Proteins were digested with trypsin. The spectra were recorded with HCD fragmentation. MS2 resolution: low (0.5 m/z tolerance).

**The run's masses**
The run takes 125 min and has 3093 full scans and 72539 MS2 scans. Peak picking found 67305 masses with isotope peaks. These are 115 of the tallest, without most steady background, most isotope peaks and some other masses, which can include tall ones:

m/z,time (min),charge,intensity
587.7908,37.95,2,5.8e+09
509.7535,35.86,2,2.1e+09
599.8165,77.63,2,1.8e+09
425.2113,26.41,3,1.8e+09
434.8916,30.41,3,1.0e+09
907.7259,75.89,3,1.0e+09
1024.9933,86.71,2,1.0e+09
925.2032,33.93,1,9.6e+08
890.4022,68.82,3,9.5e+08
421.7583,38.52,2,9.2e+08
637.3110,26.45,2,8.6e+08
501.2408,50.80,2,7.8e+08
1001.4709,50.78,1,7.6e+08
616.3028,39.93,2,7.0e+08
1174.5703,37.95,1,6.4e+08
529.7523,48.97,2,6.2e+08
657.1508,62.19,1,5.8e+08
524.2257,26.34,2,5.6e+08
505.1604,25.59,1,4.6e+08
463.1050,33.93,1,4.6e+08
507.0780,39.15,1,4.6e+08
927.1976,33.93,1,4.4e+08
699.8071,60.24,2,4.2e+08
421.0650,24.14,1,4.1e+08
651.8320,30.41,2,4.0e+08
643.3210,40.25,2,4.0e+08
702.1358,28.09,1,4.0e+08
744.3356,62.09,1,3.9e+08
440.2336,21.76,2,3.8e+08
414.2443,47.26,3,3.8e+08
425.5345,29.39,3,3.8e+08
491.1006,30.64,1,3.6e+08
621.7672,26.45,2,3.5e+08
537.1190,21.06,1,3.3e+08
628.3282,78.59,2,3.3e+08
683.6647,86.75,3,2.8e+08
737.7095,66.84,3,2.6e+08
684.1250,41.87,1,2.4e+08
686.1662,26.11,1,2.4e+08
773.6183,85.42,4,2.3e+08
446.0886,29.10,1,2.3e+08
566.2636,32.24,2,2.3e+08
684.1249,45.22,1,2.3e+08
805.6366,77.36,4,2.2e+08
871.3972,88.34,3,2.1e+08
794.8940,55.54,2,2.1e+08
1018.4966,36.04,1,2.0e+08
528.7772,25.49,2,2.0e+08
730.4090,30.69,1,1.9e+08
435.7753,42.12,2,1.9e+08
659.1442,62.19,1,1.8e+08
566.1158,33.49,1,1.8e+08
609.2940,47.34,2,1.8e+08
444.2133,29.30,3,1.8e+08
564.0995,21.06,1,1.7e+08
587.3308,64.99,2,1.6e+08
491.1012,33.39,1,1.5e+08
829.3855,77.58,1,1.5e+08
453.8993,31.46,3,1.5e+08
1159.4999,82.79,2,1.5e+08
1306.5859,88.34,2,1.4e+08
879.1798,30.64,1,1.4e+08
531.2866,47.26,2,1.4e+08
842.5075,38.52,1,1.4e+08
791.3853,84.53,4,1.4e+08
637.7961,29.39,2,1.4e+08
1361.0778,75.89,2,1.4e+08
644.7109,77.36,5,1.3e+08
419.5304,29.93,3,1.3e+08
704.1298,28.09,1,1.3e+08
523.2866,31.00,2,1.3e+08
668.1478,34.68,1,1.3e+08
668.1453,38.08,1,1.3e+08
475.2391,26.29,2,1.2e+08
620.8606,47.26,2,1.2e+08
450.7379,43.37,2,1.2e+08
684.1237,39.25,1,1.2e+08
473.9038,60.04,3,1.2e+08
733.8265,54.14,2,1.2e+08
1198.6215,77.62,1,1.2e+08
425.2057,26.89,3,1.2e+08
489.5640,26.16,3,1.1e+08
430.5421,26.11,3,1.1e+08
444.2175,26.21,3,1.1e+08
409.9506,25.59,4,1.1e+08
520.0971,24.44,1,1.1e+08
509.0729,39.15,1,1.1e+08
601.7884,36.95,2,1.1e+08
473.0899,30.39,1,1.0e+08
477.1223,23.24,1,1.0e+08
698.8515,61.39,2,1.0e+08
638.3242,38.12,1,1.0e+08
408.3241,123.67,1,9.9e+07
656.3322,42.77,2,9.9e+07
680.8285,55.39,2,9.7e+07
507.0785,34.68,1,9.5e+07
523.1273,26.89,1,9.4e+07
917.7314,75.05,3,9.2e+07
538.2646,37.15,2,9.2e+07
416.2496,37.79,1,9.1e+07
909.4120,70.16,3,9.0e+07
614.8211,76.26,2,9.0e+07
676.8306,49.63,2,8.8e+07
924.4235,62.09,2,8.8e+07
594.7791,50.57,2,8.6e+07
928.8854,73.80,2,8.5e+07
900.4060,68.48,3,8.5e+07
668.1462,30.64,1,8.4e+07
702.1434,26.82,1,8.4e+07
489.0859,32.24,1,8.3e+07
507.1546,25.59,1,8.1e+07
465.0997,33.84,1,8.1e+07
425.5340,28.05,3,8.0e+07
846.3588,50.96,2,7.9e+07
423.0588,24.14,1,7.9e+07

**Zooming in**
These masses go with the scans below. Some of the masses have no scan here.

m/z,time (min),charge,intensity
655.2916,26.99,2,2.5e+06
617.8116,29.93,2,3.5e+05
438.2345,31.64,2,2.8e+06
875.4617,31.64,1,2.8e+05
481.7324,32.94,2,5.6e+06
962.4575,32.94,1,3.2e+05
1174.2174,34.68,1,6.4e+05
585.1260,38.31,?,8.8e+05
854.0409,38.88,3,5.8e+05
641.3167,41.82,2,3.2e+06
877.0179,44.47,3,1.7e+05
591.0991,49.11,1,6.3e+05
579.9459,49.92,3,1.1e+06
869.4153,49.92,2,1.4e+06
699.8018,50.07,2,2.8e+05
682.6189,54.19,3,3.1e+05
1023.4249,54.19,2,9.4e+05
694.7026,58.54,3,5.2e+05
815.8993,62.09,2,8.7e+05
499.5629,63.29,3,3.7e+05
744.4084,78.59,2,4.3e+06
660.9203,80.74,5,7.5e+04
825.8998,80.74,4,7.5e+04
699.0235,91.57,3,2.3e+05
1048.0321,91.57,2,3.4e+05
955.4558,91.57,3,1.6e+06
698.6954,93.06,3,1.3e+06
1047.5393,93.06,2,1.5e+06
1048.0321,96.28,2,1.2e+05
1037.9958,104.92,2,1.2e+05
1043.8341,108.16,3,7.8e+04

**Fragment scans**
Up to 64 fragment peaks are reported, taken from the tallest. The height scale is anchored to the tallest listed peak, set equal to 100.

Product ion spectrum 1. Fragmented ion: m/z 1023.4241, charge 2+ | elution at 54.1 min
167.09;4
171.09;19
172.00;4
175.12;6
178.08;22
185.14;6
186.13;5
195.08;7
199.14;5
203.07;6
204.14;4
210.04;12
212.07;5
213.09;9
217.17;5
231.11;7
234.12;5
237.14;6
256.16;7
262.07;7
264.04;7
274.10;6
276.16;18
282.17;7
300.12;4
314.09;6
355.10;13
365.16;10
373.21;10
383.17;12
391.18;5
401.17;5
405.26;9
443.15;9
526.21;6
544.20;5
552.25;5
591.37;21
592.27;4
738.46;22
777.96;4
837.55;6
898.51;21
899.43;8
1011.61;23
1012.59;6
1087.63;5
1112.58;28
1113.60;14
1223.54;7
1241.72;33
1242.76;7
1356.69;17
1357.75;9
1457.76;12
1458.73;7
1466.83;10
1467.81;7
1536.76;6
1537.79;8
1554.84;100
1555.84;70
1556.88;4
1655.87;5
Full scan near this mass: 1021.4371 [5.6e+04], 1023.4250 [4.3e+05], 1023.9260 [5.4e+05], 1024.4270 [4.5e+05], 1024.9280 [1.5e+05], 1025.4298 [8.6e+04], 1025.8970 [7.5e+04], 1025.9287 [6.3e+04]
Candidate sequences:
* ETC[Carbamidomethyl]TPTDETLC[Carbamidomethyl]FGEETR (very strong)
Annotation: y13 (1554.84), y13 isotope (1555.84), y10 (1241.72), y9 (1112.58), y8 (1011.61), y6 (738.46), y5 (591.37), y7 (898.51), y2 (276.16), y11 (1356.69), y9 isotope (1113.60), y12 (1457.76), b3-H2O (373.21), y11 isotope (1357.75), y3 (405.26), b2-H2O (213.09), y13-NH3 (1537.79), y7 isotope (899.43), b2 (231.11), y12 isotope (1458.73), y10 isotope (1242.76), y1 (175.12), a2 (203.07), y13-H2O (1536.76), y8 isotope (1012.59), b3 (391.18), y14 (1655.87), y5 isotope (592.27), y13++ (777.96)

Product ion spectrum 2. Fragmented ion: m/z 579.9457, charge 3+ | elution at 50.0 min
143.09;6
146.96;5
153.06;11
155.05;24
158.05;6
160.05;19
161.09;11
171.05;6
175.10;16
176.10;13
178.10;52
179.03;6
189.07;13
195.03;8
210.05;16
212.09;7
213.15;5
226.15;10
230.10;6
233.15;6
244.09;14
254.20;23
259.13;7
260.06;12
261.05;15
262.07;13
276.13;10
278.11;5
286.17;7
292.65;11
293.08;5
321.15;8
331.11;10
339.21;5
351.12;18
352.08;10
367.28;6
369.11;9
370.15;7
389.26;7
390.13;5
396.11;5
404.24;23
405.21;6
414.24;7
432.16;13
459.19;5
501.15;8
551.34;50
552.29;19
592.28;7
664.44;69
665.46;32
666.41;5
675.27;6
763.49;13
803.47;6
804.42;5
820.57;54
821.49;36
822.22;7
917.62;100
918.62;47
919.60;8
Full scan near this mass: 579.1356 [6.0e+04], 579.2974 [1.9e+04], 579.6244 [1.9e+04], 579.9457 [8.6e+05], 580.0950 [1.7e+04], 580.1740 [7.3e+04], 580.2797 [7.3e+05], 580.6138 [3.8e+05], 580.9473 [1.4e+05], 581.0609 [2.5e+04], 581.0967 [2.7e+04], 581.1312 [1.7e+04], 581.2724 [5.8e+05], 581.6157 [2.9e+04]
Candidate sequences:
* TSDQC[Carbamidomethyl]TQPGVIFQTR (very strong)
Annotation: y8 (917.62), y5 (664.44), y7 (820.57), y4 (551.34), y8 isotope (918.62), y7 isotope (821.49), y5 isotope (665.46), y3 (404.24), y4 isotope (552.29), y1 (175.10), y6 (763.49), b4 (432.16), b2 (189.07), y2 or a3 (276.13), b5 (592.28), b3-H2O (286.17), b4-H2O (414.24), y3 isotope (405.21), b6-H2O (675.27), b2-H2O (171.05)

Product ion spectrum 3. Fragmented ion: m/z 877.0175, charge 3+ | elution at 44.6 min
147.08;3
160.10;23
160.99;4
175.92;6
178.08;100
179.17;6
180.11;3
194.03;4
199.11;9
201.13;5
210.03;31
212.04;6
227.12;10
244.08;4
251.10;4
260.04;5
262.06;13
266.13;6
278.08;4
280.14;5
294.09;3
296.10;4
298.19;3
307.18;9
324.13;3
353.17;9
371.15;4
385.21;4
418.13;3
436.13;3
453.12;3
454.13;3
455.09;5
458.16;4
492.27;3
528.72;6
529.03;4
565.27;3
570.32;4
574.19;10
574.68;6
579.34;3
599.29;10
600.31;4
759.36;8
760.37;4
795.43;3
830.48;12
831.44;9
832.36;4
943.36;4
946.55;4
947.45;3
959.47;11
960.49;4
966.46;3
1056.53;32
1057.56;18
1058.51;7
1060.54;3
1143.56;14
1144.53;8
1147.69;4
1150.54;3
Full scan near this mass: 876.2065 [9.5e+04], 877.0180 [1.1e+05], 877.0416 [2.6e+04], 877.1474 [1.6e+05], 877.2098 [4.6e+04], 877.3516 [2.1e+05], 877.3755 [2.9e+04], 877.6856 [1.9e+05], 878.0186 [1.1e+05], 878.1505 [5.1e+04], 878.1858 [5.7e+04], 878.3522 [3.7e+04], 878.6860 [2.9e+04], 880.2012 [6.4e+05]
Candidate sequences:
* PEPPASSEM[Oxidation]DDNSLSPEAC[Carbamidomethyl]YEC[Carbamidomethyl]K (very strong)
Annotation: y8 (1056.53), y9 (1143.56), y6 (830.48), y7 (959.47), b2 (227.12), y4 (599.29), y2 (307.18), a2 (199.11), y5 (759.36), y9 isotope (1144.53), y5 isotope (760.37), y4 isotope (600.31), y7 isotope (960.49), b8 (795.43), b6 (579.34), b5 (492.27)

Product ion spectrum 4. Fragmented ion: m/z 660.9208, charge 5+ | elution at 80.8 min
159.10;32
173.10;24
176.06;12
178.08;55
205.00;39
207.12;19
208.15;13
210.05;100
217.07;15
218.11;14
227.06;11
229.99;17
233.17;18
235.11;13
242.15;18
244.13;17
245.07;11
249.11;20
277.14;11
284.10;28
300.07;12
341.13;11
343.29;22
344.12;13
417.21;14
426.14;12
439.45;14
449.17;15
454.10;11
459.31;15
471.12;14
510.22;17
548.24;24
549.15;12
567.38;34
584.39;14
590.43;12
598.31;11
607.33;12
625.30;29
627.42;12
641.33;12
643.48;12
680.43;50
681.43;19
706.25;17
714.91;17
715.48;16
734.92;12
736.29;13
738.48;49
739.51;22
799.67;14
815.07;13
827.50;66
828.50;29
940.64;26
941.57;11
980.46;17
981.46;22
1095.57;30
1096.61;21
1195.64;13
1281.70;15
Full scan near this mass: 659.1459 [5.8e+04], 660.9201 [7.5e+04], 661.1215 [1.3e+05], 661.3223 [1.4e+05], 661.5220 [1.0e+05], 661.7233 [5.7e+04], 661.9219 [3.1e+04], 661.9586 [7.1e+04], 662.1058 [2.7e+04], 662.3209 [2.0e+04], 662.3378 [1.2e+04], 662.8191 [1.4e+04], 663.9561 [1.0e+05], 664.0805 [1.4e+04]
Candidate sequences:
* AVADGYHLLVELEDMGPAFQFC[Carbamidomethyl]VLYWEK (strong)
Annotation: b8 (827.50), y5 (738.48), immonium W (159.10), y4 (625.30), b8 isotope (828.50), b9 (940.64), y5 isotope (739.51), b3 (242.15), b13++ (706.25), y7-NH3 (980.46), b12 (1281.70), b9++ (471.12), b12++ (641.33), y4-H2O (607.33)

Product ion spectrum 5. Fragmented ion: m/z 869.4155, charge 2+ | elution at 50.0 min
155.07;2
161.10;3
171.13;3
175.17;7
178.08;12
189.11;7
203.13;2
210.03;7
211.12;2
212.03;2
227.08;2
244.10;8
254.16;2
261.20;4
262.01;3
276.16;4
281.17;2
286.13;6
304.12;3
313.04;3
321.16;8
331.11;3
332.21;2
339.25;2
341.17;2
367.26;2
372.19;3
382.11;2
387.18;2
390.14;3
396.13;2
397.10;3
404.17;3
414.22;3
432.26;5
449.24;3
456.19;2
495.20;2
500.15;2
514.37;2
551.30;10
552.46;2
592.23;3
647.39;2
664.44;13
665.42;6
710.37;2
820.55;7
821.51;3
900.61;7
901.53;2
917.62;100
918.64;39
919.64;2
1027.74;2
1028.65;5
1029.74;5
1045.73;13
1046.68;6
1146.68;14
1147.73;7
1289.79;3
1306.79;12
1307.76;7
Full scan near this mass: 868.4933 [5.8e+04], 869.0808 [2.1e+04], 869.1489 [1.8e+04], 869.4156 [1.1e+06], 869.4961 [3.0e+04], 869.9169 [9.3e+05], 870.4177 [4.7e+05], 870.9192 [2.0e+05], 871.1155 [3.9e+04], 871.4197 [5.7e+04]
Same neutral mass as scan 2, in a different charge state and at about the same time. The peaks in common include scan 2's b2, b4, b5, y1, y4, y5, y7 and y8.
Candidate sequences:
* TSDQC[Carbamidomethyl]TQPGVIFQTR (very strong)
Annotation: y8 (917.62), y8 isotope (918.64), y10 (1146.68), y9 (1045.73), y5 (664.44), y11 (1306.79), y4 (551.30), y10 isotope (1147.73), y7 (820.55), b2 (189.11), y11 isotope (1307.76), y1 (175.17), y9 isotope (1046.68), b3-H2O (286.13), y9-NH3 (1028.65), b4 (432.26), b3 (304.12), a2 (161.10), b5 (592.23), b2-H2O (171.13), b4-H2O (414.22), y11-NH3 (1289.79), y5-NH3 (647.39), y4 isotope (552.46)

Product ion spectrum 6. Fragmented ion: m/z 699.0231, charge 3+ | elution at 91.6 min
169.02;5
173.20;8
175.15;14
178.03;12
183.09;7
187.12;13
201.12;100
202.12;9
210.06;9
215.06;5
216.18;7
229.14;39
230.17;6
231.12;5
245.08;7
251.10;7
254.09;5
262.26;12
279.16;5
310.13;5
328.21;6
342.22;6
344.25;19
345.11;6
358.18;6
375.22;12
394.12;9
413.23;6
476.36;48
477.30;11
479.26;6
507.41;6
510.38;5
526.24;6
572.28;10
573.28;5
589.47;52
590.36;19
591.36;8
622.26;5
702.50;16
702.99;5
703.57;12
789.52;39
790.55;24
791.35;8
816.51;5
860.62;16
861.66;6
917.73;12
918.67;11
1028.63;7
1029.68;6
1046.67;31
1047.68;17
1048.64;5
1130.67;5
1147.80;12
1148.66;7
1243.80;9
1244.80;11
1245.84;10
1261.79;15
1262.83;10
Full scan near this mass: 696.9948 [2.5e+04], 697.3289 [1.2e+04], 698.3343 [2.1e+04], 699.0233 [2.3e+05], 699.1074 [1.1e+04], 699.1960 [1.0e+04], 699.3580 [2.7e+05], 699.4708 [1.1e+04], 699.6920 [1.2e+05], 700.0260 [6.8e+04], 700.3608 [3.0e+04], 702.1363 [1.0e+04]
Candidate sequences:
* DLLDDYVNTQ[Deamidated]GASLLTLSR (strong)
* DLLDDYVN[Deamidated]TQGASLLTLSR (very weak)
Localization is not certain.
Annotation for the first candidate: a2 (201.12), y5 (589.47), y4 (476.36), b2 (229.14), y7 (789.52), y10 (1046.67), y7 isotope (790.55), y5 isotope (590.36), y10 isotope (1047.68), y8 (860.62), y6 (702.50), y12 (1261.79), y1 (175.15), y3 (375.22), b17++ or y9 (917.73), y2 (262.26), y11 (1147.80), y4 isotope (477.30), y12 isotope (1262.83), b5 (572.28), y10-H2O (1028.63), y11 isotope (1148.66), b3 (342.22), y8 isotope (861.66), b7-H2O (816.51), y11-NH3 (1130.67)

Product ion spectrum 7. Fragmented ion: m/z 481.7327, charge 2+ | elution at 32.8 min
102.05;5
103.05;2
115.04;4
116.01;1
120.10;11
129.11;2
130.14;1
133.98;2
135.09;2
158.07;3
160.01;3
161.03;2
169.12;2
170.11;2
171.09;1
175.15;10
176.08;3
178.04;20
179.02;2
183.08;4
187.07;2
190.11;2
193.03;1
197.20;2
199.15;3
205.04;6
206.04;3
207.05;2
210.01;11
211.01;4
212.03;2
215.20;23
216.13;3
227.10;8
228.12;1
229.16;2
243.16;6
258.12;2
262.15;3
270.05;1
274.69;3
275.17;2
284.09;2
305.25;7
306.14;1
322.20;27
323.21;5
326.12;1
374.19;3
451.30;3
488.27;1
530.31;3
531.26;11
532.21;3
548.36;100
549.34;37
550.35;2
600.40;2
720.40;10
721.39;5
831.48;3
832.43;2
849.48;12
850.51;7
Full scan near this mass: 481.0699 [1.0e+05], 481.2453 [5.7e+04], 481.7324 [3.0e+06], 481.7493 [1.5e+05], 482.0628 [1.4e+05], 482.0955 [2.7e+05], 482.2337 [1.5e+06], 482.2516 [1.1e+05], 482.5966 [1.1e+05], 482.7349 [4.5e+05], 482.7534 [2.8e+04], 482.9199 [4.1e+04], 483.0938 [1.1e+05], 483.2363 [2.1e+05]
Candidate sequences:
* IEGDPEFR (very strong)
Annotation: y4 (548.36), y4 isotope (549.34), y2 (322.20), a2 (215.20), y7 (849.48), immonium F (120.10), y4-NH3 (531.26), y1 (175.15), y6 (720.40), y7 isotope (850.51), y2-NH3 (305.25), b2 (243.16), y6 isotope (721.39), y4-NH3 isotope (532.21), y1-NH3 (158.07), y4++ (274.69), y3 (451.30), y7-H2O (831.48), y4-H2O (530.31)

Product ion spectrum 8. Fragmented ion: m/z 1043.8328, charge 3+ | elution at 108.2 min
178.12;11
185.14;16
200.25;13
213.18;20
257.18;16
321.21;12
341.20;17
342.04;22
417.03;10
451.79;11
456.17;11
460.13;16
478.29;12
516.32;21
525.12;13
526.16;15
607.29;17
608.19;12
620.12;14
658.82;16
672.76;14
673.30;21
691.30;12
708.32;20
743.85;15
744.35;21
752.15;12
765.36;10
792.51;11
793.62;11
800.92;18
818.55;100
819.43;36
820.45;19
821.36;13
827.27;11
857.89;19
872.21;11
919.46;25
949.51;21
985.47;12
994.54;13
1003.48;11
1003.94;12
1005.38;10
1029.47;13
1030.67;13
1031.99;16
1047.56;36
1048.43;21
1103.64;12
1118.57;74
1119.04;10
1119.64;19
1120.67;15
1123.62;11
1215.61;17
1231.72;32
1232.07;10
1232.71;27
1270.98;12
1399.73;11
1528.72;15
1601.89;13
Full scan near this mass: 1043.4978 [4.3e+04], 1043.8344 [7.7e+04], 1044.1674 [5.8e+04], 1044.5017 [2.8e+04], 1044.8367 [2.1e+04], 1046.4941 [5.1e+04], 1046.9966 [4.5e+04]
Candidate sequences: unassigned

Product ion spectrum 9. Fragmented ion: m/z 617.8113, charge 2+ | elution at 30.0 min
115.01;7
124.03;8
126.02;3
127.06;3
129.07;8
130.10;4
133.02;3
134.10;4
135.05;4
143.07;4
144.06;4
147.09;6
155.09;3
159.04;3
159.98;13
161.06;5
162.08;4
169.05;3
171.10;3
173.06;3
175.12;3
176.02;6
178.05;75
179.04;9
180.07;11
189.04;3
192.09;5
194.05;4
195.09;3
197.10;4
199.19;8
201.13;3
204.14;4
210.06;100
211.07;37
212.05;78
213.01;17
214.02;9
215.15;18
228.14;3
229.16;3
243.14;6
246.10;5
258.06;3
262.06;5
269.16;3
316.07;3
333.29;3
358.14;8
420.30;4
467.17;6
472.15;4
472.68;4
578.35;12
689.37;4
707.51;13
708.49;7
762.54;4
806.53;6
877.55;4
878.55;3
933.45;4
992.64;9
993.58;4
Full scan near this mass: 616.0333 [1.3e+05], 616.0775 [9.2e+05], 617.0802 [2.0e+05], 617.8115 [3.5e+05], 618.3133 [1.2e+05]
Candidate sequences:
* LEDAVEGTSSVK (strong)
Annotation: a2 (215.15), y7 (707.51), y6 (578.35), y10 (992.64), b3 (358.14), y1-H2O (129.07), y7 isotope (708.49), y8 (806.53), y1 (147.09), b2 (243.14), y2 (246.10), y10 isotope (993.58), y7-H2O (689.37), y9 (877.55), y4 (420.30), y3 (333.29), y2-H2O (228.14)

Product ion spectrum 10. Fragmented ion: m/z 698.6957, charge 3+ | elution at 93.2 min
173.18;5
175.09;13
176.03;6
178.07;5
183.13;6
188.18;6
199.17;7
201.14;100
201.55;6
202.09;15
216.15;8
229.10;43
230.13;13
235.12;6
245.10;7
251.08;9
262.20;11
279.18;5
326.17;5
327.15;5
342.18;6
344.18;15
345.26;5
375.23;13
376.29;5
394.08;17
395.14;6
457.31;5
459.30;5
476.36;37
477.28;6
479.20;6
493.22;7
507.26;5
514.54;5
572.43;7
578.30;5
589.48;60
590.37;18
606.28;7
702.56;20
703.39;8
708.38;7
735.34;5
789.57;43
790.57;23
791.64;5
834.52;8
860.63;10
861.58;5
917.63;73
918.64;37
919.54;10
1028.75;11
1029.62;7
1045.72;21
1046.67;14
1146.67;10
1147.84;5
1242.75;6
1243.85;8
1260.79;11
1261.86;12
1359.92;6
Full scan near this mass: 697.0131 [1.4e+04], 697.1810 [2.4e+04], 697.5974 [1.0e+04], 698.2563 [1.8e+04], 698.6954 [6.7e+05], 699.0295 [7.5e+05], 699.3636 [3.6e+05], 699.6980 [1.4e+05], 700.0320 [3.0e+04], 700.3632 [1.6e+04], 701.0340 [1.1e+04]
Relative to scan 6, the neutral mass is about 0.98 Da lighter. The peaks in common include that scan's y1, y2, y3, y4, y5, y6, y7 and y8.
Candidate sequences:
* DLLDDYVNTQGASLLTLSR (very strong)
Annotation: a2 (201.14), y9 (917.63), y5 (589.48), b2 (229.10), y7 (789.57), y9 isotope (918.64), y4 (476.36), y7 isotope (790.57), y10 (1045.72), y6 (702.56), y5 isotope (590.37), y10 isotope (1046.67), y1 (175.09), y3 (375.23), y12 (1260.79), y10-NH3 (1028.75), y2 (262.20), y8 (860.63), y11 (1146.67), b7 (834.52), y6 isotope (703.39), y10-NH3 isotope (1029.62), y4 isotope (477.28), b3 (342.18), y3++ (188.18), y12-H2O (1242.75), y13 (1359.92), y8 isotope (861.58), b6 (735.34), y10-H2O++ (514.54), y11 isotope (1147.84), b4 (457.31)

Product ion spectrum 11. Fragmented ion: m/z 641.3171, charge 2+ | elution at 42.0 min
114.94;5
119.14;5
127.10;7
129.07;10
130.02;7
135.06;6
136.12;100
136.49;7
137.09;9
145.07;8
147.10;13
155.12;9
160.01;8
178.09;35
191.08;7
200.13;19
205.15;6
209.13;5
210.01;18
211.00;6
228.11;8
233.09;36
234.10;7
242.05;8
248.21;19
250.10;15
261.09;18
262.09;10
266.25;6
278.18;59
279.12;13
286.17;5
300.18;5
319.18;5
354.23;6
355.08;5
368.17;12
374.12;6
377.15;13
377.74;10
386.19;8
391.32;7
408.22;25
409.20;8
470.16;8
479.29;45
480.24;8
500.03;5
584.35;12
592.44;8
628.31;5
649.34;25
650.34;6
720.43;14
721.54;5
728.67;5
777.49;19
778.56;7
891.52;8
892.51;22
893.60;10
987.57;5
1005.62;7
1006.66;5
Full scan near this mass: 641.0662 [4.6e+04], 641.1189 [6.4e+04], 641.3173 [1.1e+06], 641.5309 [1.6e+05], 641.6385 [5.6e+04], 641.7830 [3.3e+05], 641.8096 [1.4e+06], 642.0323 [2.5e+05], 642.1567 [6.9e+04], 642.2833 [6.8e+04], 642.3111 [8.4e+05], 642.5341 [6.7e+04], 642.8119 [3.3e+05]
Candidate sequences:
* YNLNGAGIAC[Carbamidomethyl]TK (very strong)
Annotation: b2 (278.18), y4 (479.29), y3 (408.22), y6 (649.34), y8 (777.49), y2 (248.21), b2-NH3 (261.09), a2 (250.10), y7 (720.43), y1 (147.10), y1-H2O (129.07), y3 isotope (409.20), y5 (592.44), y4 isotope (480.24), y9 (891.52), b3 (391.32), y8 isotope (778.56), b3-NH3 (374.12), y6 isotope (650.34), y10-NH3 (987.57), y7 isotope (721.54)

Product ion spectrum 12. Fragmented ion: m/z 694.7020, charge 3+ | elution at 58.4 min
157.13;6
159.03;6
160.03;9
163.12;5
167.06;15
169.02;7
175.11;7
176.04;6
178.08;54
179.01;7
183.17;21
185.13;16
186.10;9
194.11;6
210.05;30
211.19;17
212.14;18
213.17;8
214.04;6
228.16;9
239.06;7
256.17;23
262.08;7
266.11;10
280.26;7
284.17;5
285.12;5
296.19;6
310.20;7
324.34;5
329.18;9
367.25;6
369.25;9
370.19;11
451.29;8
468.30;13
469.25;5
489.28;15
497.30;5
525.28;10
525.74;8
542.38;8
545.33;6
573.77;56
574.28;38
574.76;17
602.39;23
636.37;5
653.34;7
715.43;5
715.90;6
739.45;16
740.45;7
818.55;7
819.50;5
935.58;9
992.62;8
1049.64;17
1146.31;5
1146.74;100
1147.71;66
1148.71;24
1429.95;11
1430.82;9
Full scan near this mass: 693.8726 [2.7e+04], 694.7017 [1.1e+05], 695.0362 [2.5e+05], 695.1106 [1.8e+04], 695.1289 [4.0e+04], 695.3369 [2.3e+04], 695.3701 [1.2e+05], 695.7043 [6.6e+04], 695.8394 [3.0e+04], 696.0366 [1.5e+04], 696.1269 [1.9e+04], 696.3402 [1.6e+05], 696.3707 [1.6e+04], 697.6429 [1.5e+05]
Candidate sequences:
* [Carbamidomethyl]-TPIVGQPSVPGGPVHLC[Carbamidomethyl]PGR (moderate)
Annotation: y11 (1146.74), y11++ (573.77), b2 (256.17), y5 (602.39), y10 (1049.64), y6 (739.45), y4 (489.28), b4 or y8++ (468.30), y14 (1429.95), y6++ (370.19), y3 (329.18), y8 (935.58), y14 isotope (1430.82), b3 (369.25), a2 (228.16), y10++ (525.74), y9 (992.62), y1 (175.11), y6 isotope (740.45), b6 (653.34), b1 (159.03), y1-H2O (157.13), b6-NH3 (636.37), y14++ (715.43)

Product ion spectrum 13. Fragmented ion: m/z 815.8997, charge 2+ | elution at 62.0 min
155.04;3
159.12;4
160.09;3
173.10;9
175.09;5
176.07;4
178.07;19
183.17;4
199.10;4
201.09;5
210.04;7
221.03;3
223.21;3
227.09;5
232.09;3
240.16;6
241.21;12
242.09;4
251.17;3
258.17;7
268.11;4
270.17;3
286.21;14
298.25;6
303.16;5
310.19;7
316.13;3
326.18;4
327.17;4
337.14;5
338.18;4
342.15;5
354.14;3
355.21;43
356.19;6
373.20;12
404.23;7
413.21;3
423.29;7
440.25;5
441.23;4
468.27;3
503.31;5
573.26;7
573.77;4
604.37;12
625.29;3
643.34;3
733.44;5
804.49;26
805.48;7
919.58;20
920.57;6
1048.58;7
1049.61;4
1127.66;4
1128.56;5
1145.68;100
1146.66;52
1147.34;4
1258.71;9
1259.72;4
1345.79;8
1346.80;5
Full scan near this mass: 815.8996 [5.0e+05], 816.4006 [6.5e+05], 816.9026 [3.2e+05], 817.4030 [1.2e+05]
Candidate sequences:
* DGLSLPEDAETVTAGR (very strong)
Annotation: y11 (1145.68), y11 isotope (1146.66), b4-H2O (355.21), y8 (804.49), y9 (919.58), b3 (286.21), b4 (373.20), y6 (604.37), y12 (1258.71), b2 (173.10), y13 (1345.79), y8 isotope (805.48), y10 (1048.58), y4 (404.23), a3 (258.17), y9 isotope (920.57), y13 isotope (1346.80), y7 (733.44), y1 (175.09), y5 (503.31), y3 (303.16), y11-H2O (1127.66), y12 isotope (1259.72), y10 isotope (1049.61), b3-H2O (268.11), b2-H2O (155.04), b5-H2O (468.27), y2 (232.09)

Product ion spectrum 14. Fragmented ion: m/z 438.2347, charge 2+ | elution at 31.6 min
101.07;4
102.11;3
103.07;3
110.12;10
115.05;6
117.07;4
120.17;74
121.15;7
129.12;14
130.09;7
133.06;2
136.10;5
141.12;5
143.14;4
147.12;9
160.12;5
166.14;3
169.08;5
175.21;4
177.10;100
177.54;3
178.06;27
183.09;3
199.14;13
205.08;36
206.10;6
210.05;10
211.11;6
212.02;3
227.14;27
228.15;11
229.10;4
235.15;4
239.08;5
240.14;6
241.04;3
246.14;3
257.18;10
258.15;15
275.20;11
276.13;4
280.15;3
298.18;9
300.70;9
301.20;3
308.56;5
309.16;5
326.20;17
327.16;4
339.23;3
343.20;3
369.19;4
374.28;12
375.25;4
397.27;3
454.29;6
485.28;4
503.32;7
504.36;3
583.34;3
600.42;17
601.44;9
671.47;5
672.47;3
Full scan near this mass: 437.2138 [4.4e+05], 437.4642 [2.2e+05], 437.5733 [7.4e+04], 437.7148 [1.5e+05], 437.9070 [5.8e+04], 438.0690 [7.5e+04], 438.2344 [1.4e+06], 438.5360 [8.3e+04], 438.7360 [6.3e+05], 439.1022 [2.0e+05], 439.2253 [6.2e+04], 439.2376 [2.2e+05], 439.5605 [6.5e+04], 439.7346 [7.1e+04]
Candidate sequences:
* GFAPEVQK (very strong)
Annotation: a2 (177.10), immonium F (120.17), b2 (205.08), y5 (600.42), b3-H2O or y2-NH3 (258.15), y1-H2O (129.12), y3 (374.28), y2 (275.20), y2-H2O (257.18), y5++ (300.70), y1 (147.12), y4 (503.32), y6 (671.47), y3 isotope (375.25), y6 isotope (672.47), y4 isotope (504.36)

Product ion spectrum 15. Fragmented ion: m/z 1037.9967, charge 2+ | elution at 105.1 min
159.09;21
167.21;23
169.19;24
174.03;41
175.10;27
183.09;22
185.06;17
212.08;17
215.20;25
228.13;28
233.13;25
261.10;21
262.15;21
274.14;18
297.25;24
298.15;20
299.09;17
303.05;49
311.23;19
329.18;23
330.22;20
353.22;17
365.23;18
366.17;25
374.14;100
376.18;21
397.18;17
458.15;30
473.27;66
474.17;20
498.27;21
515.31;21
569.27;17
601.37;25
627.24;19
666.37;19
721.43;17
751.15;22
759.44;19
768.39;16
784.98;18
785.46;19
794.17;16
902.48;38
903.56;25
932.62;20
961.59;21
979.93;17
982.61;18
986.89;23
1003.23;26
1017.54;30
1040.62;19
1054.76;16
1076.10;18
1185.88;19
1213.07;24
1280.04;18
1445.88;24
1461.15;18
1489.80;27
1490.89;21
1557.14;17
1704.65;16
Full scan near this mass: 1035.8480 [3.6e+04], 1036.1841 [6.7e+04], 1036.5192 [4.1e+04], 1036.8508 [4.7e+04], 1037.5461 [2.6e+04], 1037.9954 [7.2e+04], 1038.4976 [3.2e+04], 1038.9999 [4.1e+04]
Candidate sequences:
* [Acetyl]-MEAVLTEELDEEEQLVR (very strong)
Annotation: b3 (374.14), b4 (473.27), b2 (303.05), b1 (174.03), y7 (902.48), y8 (1017.54), y12 (1489.80), y1 (175.10), y7 isotope (903.56), y12 isotope (1490.89), y4 (515.31), y4-NH3 (498.27), b4 isotope (474.17), y2 (274.14)

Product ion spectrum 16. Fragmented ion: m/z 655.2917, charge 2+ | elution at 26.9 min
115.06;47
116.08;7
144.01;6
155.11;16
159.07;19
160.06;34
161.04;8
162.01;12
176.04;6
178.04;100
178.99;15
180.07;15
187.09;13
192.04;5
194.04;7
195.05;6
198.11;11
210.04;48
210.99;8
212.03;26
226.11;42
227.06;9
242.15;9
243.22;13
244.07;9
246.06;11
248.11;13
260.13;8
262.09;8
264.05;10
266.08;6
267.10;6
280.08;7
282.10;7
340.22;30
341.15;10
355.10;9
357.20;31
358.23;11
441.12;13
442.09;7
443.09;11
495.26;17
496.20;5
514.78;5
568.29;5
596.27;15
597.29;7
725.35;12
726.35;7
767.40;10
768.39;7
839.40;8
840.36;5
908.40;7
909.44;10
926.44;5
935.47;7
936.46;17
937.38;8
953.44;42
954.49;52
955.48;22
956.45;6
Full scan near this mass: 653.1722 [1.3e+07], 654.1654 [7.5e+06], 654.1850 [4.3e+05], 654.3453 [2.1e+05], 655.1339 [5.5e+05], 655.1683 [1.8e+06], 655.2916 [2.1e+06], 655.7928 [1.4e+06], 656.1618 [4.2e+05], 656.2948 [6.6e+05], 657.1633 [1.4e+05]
Candidate sequences:
* DAGSQHEGGNPQL (very strong)
Annotation: b10 (953.44), b3-H2O (226.11), y3 (357.20), y3-NH3 (340.22), a2 (159.07), b10-NH3 (936.46), b6 (596.27), y2-NH3 (243.22), b2 (187.09), b5-H2O (441.12), b7 (725.35), y3 isotope (358.23), y2-H2O (242.15), b3 (244.07), b10-NH3 isotope (937.38), b9 (839.40), y2 (260.13), b10-H2O (935.47), b6 isotope (597.29), b7 isotope (726.35), b9 isotope (840.36)

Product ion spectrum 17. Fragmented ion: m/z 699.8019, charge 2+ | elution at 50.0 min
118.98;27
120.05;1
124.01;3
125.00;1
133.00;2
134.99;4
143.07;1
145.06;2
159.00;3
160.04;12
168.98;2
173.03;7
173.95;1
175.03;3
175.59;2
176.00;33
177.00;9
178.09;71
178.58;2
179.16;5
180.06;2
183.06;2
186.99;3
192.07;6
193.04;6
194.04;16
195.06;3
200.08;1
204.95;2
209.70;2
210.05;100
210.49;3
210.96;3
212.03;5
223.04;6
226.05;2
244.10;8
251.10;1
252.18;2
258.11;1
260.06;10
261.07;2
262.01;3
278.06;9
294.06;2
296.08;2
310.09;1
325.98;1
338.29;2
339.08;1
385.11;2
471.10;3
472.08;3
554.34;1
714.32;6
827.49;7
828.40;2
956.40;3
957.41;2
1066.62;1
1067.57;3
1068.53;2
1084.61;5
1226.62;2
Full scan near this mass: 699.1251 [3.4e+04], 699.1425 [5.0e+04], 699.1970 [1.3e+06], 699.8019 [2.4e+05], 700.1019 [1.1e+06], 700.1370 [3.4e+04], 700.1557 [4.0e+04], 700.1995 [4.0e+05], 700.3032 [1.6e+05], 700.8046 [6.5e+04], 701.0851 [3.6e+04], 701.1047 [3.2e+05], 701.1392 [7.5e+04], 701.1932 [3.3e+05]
Candidate sequences:
* [Carbamyl]-EAAQELC[Carbamidomethyl]SEYR (weak)
Annotation: b2 (244.10), b1 (173.03), y5 (714.32), y8 (1084.61), y8-NH3 (1067.57), y1 (175.03), y7 (956.40), b2-H2O (226.05), y8-NH3 isotope (1068.53), y7 isotope (957.41)

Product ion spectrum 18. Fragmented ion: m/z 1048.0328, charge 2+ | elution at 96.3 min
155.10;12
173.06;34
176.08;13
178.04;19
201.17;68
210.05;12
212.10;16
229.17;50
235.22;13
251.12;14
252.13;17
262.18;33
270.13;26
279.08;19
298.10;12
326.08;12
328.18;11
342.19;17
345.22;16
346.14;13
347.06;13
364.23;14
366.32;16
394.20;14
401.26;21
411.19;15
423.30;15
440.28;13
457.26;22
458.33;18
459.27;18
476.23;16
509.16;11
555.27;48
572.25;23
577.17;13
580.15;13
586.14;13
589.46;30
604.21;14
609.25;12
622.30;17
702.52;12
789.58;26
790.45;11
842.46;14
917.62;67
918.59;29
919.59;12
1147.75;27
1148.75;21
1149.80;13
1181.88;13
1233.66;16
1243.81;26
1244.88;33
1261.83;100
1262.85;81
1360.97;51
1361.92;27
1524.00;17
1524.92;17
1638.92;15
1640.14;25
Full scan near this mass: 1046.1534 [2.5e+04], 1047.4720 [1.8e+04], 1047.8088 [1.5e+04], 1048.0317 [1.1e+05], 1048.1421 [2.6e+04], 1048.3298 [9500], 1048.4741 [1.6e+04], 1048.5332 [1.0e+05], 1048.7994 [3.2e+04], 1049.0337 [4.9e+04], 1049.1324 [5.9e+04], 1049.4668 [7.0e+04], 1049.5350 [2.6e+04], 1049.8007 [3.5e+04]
Same neutral mass as scan 6, in a different charge state, but 5 min later. The peaks in common include that scan's b5, y2, y4, y5, y6, y7, y11 and y12.
Candidate sequences:
* DLLDDYVNTQ[Deamidated]GASLLTLSR (moderate)
* DLLDDYVN[Deamidated]TQGASLLTLSR (very weak)
Localization is not certain.
Annotation for the first candidate: y12 (1261.83), y12 isotope (1262.85), a2 (201.17), y9 (917.62), y13 (1360.97), b2 (229.17), y2 (262.18), y5 (589.46), y9 isotope (918.59), y13 isotope (1361.92), y11 (1147.75), y7 (789.58), b5 (572.25), b4 (457.26), y11 isotope (1148.75), y9++ or y4-NH3 (459.27), y14 isotope (1524.92), b3 (342.19), y14 (1524.00), y4 (476.23), y15 (1638.92), b4-NH3 (440.28), y6 (702.52), y7 isotope (790.45)

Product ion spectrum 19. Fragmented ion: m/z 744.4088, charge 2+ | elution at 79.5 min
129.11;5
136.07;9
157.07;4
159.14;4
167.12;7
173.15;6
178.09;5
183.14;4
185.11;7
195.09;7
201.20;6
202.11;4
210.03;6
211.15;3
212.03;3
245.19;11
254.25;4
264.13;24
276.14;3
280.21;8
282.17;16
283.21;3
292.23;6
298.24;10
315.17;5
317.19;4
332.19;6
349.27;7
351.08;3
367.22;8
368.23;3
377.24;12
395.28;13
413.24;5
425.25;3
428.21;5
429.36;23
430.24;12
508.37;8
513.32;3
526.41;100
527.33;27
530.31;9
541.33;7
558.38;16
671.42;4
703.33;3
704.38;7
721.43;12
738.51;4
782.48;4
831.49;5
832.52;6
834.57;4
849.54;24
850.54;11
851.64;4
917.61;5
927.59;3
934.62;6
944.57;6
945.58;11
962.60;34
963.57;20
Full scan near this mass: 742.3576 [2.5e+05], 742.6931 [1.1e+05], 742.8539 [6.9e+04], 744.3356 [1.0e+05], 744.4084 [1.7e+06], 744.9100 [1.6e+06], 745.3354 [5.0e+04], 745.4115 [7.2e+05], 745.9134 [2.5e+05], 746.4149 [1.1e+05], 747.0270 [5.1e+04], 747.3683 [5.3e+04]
Candidate sequences:
* KDSNLYQLPPSLL (very strong)
Annotation: y5 (526.41), b8 (962.60), y5 isotope (527.33), b7 (849.54), y4 (429.36), b8 isotope (963.57), b5 (558.38), b6 (721.43), b8-NH3 (945.58), y2 (245.19), b7 isotope (850.54), immonium Y (136.07), a5 or b9++ (530.31), y5-H2O (508.37), b6-NH3 (704.38), b5-NH3 (541.33), a8 (934.62), b8-H2O (944.57), b7-NH3 (832.52), y3 (332.19), b4-NH3 (428.21), b7-H2O (831.49), b6-H2O (703.33)

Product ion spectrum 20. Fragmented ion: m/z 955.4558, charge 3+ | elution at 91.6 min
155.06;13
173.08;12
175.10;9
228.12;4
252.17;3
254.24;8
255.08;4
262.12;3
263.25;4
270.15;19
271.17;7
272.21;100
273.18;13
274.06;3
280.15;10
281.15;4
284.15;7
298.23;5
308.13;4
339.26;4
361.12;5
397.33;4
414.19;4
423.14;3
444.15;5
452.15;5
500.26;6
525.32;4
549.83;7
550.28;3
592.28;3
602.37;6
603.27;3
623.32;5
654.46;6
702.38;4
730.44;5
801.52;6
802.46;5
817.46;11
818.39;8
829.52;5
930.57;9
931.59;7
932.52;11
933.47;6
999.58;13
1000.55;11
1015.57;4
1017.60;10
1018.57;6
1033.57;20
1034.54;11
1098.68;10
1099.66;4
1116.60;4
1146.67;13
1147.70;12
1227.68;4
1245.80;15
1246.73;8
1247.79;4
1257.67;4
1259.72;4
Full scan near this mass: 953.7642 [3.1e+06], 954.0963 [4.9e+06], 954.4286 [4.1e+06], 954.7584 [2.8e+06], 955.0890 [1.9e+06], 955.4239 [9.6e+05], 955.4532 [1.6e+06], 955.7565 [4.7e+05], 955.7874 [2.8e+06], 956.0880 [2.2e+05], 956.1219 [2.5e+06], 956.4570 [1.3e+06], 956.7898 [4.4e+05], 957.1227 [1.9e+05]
Candidate sequences:
* TPVVQEFESVELSC[Carbamidomethyl]IITDSQTNDPR (very strong)
Annotation: y2 (272.21), y9 (1033.57), b11 (1245.80), y10 (1146.67), b9-H2O (999.58), y10 isotope (1147.70), y7 (817.46), y8 (932.52), y9 isotope (1034.54), b10-H2O (1098.68), b9 (1017.60), y1 (175.10), b8 (930.57), b11 isotope (1246.73), y2-H2O (254.24), b9 isotope (1018.57), y8 isotope (933.47), y5 (602.37), b7 (801.52), b6 (654.46), b3 (298.23), y6 (730.44), y11 (1259.72), b5 (525.32), b4 (397.33), b11-H2O (1227.68), b10 (1116.60)

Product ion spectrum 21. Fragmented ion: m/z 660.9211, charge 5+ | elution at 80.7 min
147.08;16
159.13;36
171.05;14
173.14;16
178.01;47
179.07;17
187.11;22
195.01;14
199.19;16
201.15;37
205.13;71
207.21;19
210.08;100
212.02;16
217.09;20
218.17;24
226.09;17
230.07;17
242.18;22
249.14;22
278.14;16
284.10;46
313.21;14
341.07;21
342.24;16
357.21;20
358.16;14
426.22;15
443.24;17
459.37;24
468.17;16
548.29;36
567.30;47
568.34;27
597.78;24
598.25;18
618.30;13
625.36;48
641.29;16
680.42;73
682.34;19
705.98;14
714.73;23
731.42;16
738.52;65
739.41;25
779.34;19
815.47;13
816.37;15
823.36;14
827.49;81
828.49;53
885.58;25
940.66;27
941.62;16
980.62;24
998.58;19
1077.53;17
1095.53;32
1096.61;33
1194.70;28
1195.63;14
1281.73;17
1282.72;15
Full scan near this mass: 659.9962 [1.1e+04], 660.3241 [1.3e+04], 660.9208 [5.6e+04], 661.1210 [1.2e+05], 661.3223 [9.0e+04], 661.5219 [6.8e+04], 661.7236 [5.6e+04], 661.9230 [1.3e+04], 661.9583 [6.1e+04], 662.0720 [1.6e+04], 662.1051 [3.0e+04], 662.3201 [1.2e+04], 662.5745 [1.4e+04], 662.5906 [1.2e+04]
The same precursor as scan 4 and at about the same time. Recurring here: scan 4's b3, b8, b9, b12, b13++, y4 and y5.
Candidate sequences:
* AVADGYHLLVELEDMGPAFQFC[Carbamidomethyl]VLYWEK (very strong)
Annotation: b8 (827.49), y5 (738.52), b8 isotope (828.49), y4 (625.36), immonium W (159.13), b9 (940.66), y5 isotope (739.41), b3 (242.18), b4 (357.21), y27+++ (1077.53), b12 (1281.73), y1 (147.08), b12 isotope (1282.72), b13++ (705.98)

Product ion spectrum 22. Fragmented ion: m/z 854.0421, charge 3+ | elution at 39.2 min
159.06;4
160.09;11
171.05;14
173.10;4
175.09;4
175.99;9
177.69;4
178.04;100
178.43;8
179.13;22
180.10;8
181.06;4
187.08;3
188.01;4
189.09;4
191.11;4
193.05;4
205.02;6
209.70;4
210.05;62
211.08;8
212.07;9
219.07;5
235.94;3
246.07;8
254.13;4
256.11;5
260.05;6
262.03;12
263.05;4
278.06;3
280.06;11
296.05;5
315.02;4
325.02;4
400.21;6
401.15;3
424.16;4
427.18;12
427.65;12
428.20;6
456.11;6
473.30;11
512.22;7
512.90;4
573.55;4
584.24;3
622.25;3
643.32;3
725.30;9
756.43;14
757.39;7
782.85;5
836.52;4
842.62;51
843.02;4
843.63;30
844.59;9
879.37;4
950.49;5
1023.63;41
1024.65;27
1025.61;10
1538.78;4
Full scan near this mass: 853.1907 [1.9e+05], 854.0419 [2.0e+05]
Candidate sequences: unidentified

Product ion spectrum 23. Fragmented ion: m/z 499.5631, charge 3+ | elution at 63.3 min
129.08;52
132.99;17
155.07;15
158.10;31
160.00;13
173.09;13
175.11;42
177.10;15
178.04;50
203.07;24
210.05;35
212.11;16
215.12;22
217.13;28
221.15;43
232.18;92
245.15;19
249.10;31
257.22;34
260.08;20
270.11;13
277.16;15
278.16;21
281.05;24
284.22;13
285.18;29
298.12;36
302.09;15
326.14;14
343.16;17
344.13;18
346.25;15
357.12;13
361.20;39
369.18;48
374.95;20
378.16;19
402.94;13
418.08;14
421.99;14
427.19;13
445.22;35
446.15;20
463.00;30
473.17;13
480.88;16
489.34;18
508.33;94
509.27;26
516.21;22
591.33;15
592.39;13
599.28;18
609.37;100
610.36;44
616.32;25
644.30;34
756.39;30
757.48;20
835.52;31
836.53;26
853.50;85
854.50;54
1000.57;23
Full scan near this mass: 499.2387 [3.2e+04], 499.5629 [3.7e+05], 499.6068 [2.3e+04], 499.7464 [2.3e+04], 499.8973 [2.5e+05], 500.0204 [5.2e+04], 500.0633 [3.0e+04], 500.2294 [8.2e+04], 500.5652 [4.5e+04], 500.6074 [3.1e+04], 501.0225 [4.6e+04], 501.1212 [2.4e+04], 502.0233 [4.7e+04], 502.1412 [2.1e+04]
Candidate sequences:
* GAAC[Carbamidomethyl]HFPFTFEGR (very strong)
Annotation: y5 (609.37), y4 (508.33), y2 (232.18), y7 (853.50), y7 isotope (854.50), b2 (129.08), y5 isotope (610.36), y1 (175.11), y3 (361.20), b6 (644.30), b5++ (249.10), y6 (756.39), y4 isotope (509.27), y8 (1000.57), y2-NH3 (215.12), y3-H2O or b4-NH3 (343.16), y12+++ (480.88), y5-H2O (591.33)

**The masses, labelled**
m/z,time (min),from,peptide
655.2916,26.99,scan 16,DAGSQHEGGNPQL
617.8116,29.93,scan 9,LEDAVEGTSSVK
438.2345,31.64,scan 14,GFAPEVQK
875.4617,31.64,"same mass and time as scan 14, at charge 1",GFAPEVQK
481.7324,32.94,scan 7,IEGDPEFR
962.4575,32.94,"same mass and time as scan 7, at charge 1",IEGDPEFR
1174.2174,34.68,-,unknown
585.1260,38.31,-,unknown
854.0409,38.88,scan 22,unknown
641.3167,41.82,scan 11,YNLNGAGIAC[Carbamidomethyl]TK
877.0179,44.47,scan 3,PEPPASSEM[Oxidation]DDNSLSPEAC[Carbamidomethyl]YEC[Carbamidomethyl]K
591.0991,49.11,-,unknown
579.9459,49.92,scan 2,TSDQC[Carbamidomethyl]TQPGVIFQTR
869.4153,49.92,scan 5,TSDQC[Carbamidomethyl]TQPGVIFQTR
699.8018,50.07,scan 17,[Carbamyl]-EAAQELC[Carbamidomethyl]SEYR (only a guess)
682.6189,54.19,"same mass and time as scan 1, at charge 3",ETC[Carbamidomethyl]TPTDETLC[Carbamidomethyl]FGEETR
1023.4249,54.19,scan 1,ETC[Carbamidomethyl]TPTDETLC[Carbamidomethyl]FGEETR
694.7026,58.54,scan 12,[Carbamidomethyl]-TPIVGQPSVPGGPVHLC[Carbamidomethyl]PGR (uncertain)
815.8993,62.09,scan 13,DGLSLPEDAETVTAGR
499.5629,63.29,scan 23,GAAC[Carbamidomethyl]HFPFTFEGR
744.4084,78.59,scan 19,KDSNLYQLPPSLL
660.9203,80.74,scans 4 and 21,AVADGYHLLVELEDMGPAFQFC[Carbamidomethyl]VLYWEK
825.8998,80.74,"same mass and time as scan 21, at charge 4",AVADGYHLLVELEDMGPAFQFC[Carbamidomethyl]VLYWEK
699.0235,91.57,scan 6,DLLDDYVNTQ[Deamidated]GASLLTLSR (site uncertain)
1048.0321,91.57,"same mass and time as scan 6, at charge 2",DLLDDYVNTQ[Deamidated]GASLLTLSR (site uncertain)
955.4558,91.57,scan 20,TPVVQEFESVELSC[Carbamidomethyl]IITDSQTNDPR
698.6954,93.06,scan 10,DLLDDYVNTQGASLLTLSR
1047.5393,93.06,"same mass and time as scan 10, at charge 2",DLLDDYVNTQGASLLTLSR
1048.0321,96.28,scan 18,DLLDDYVNTQ[Deamidated]GASLLTLSR (site uncertain)
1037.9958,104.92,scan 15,[Acetyl]-MEAVLTEELDEEEQLVR
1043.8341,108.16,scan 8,unknown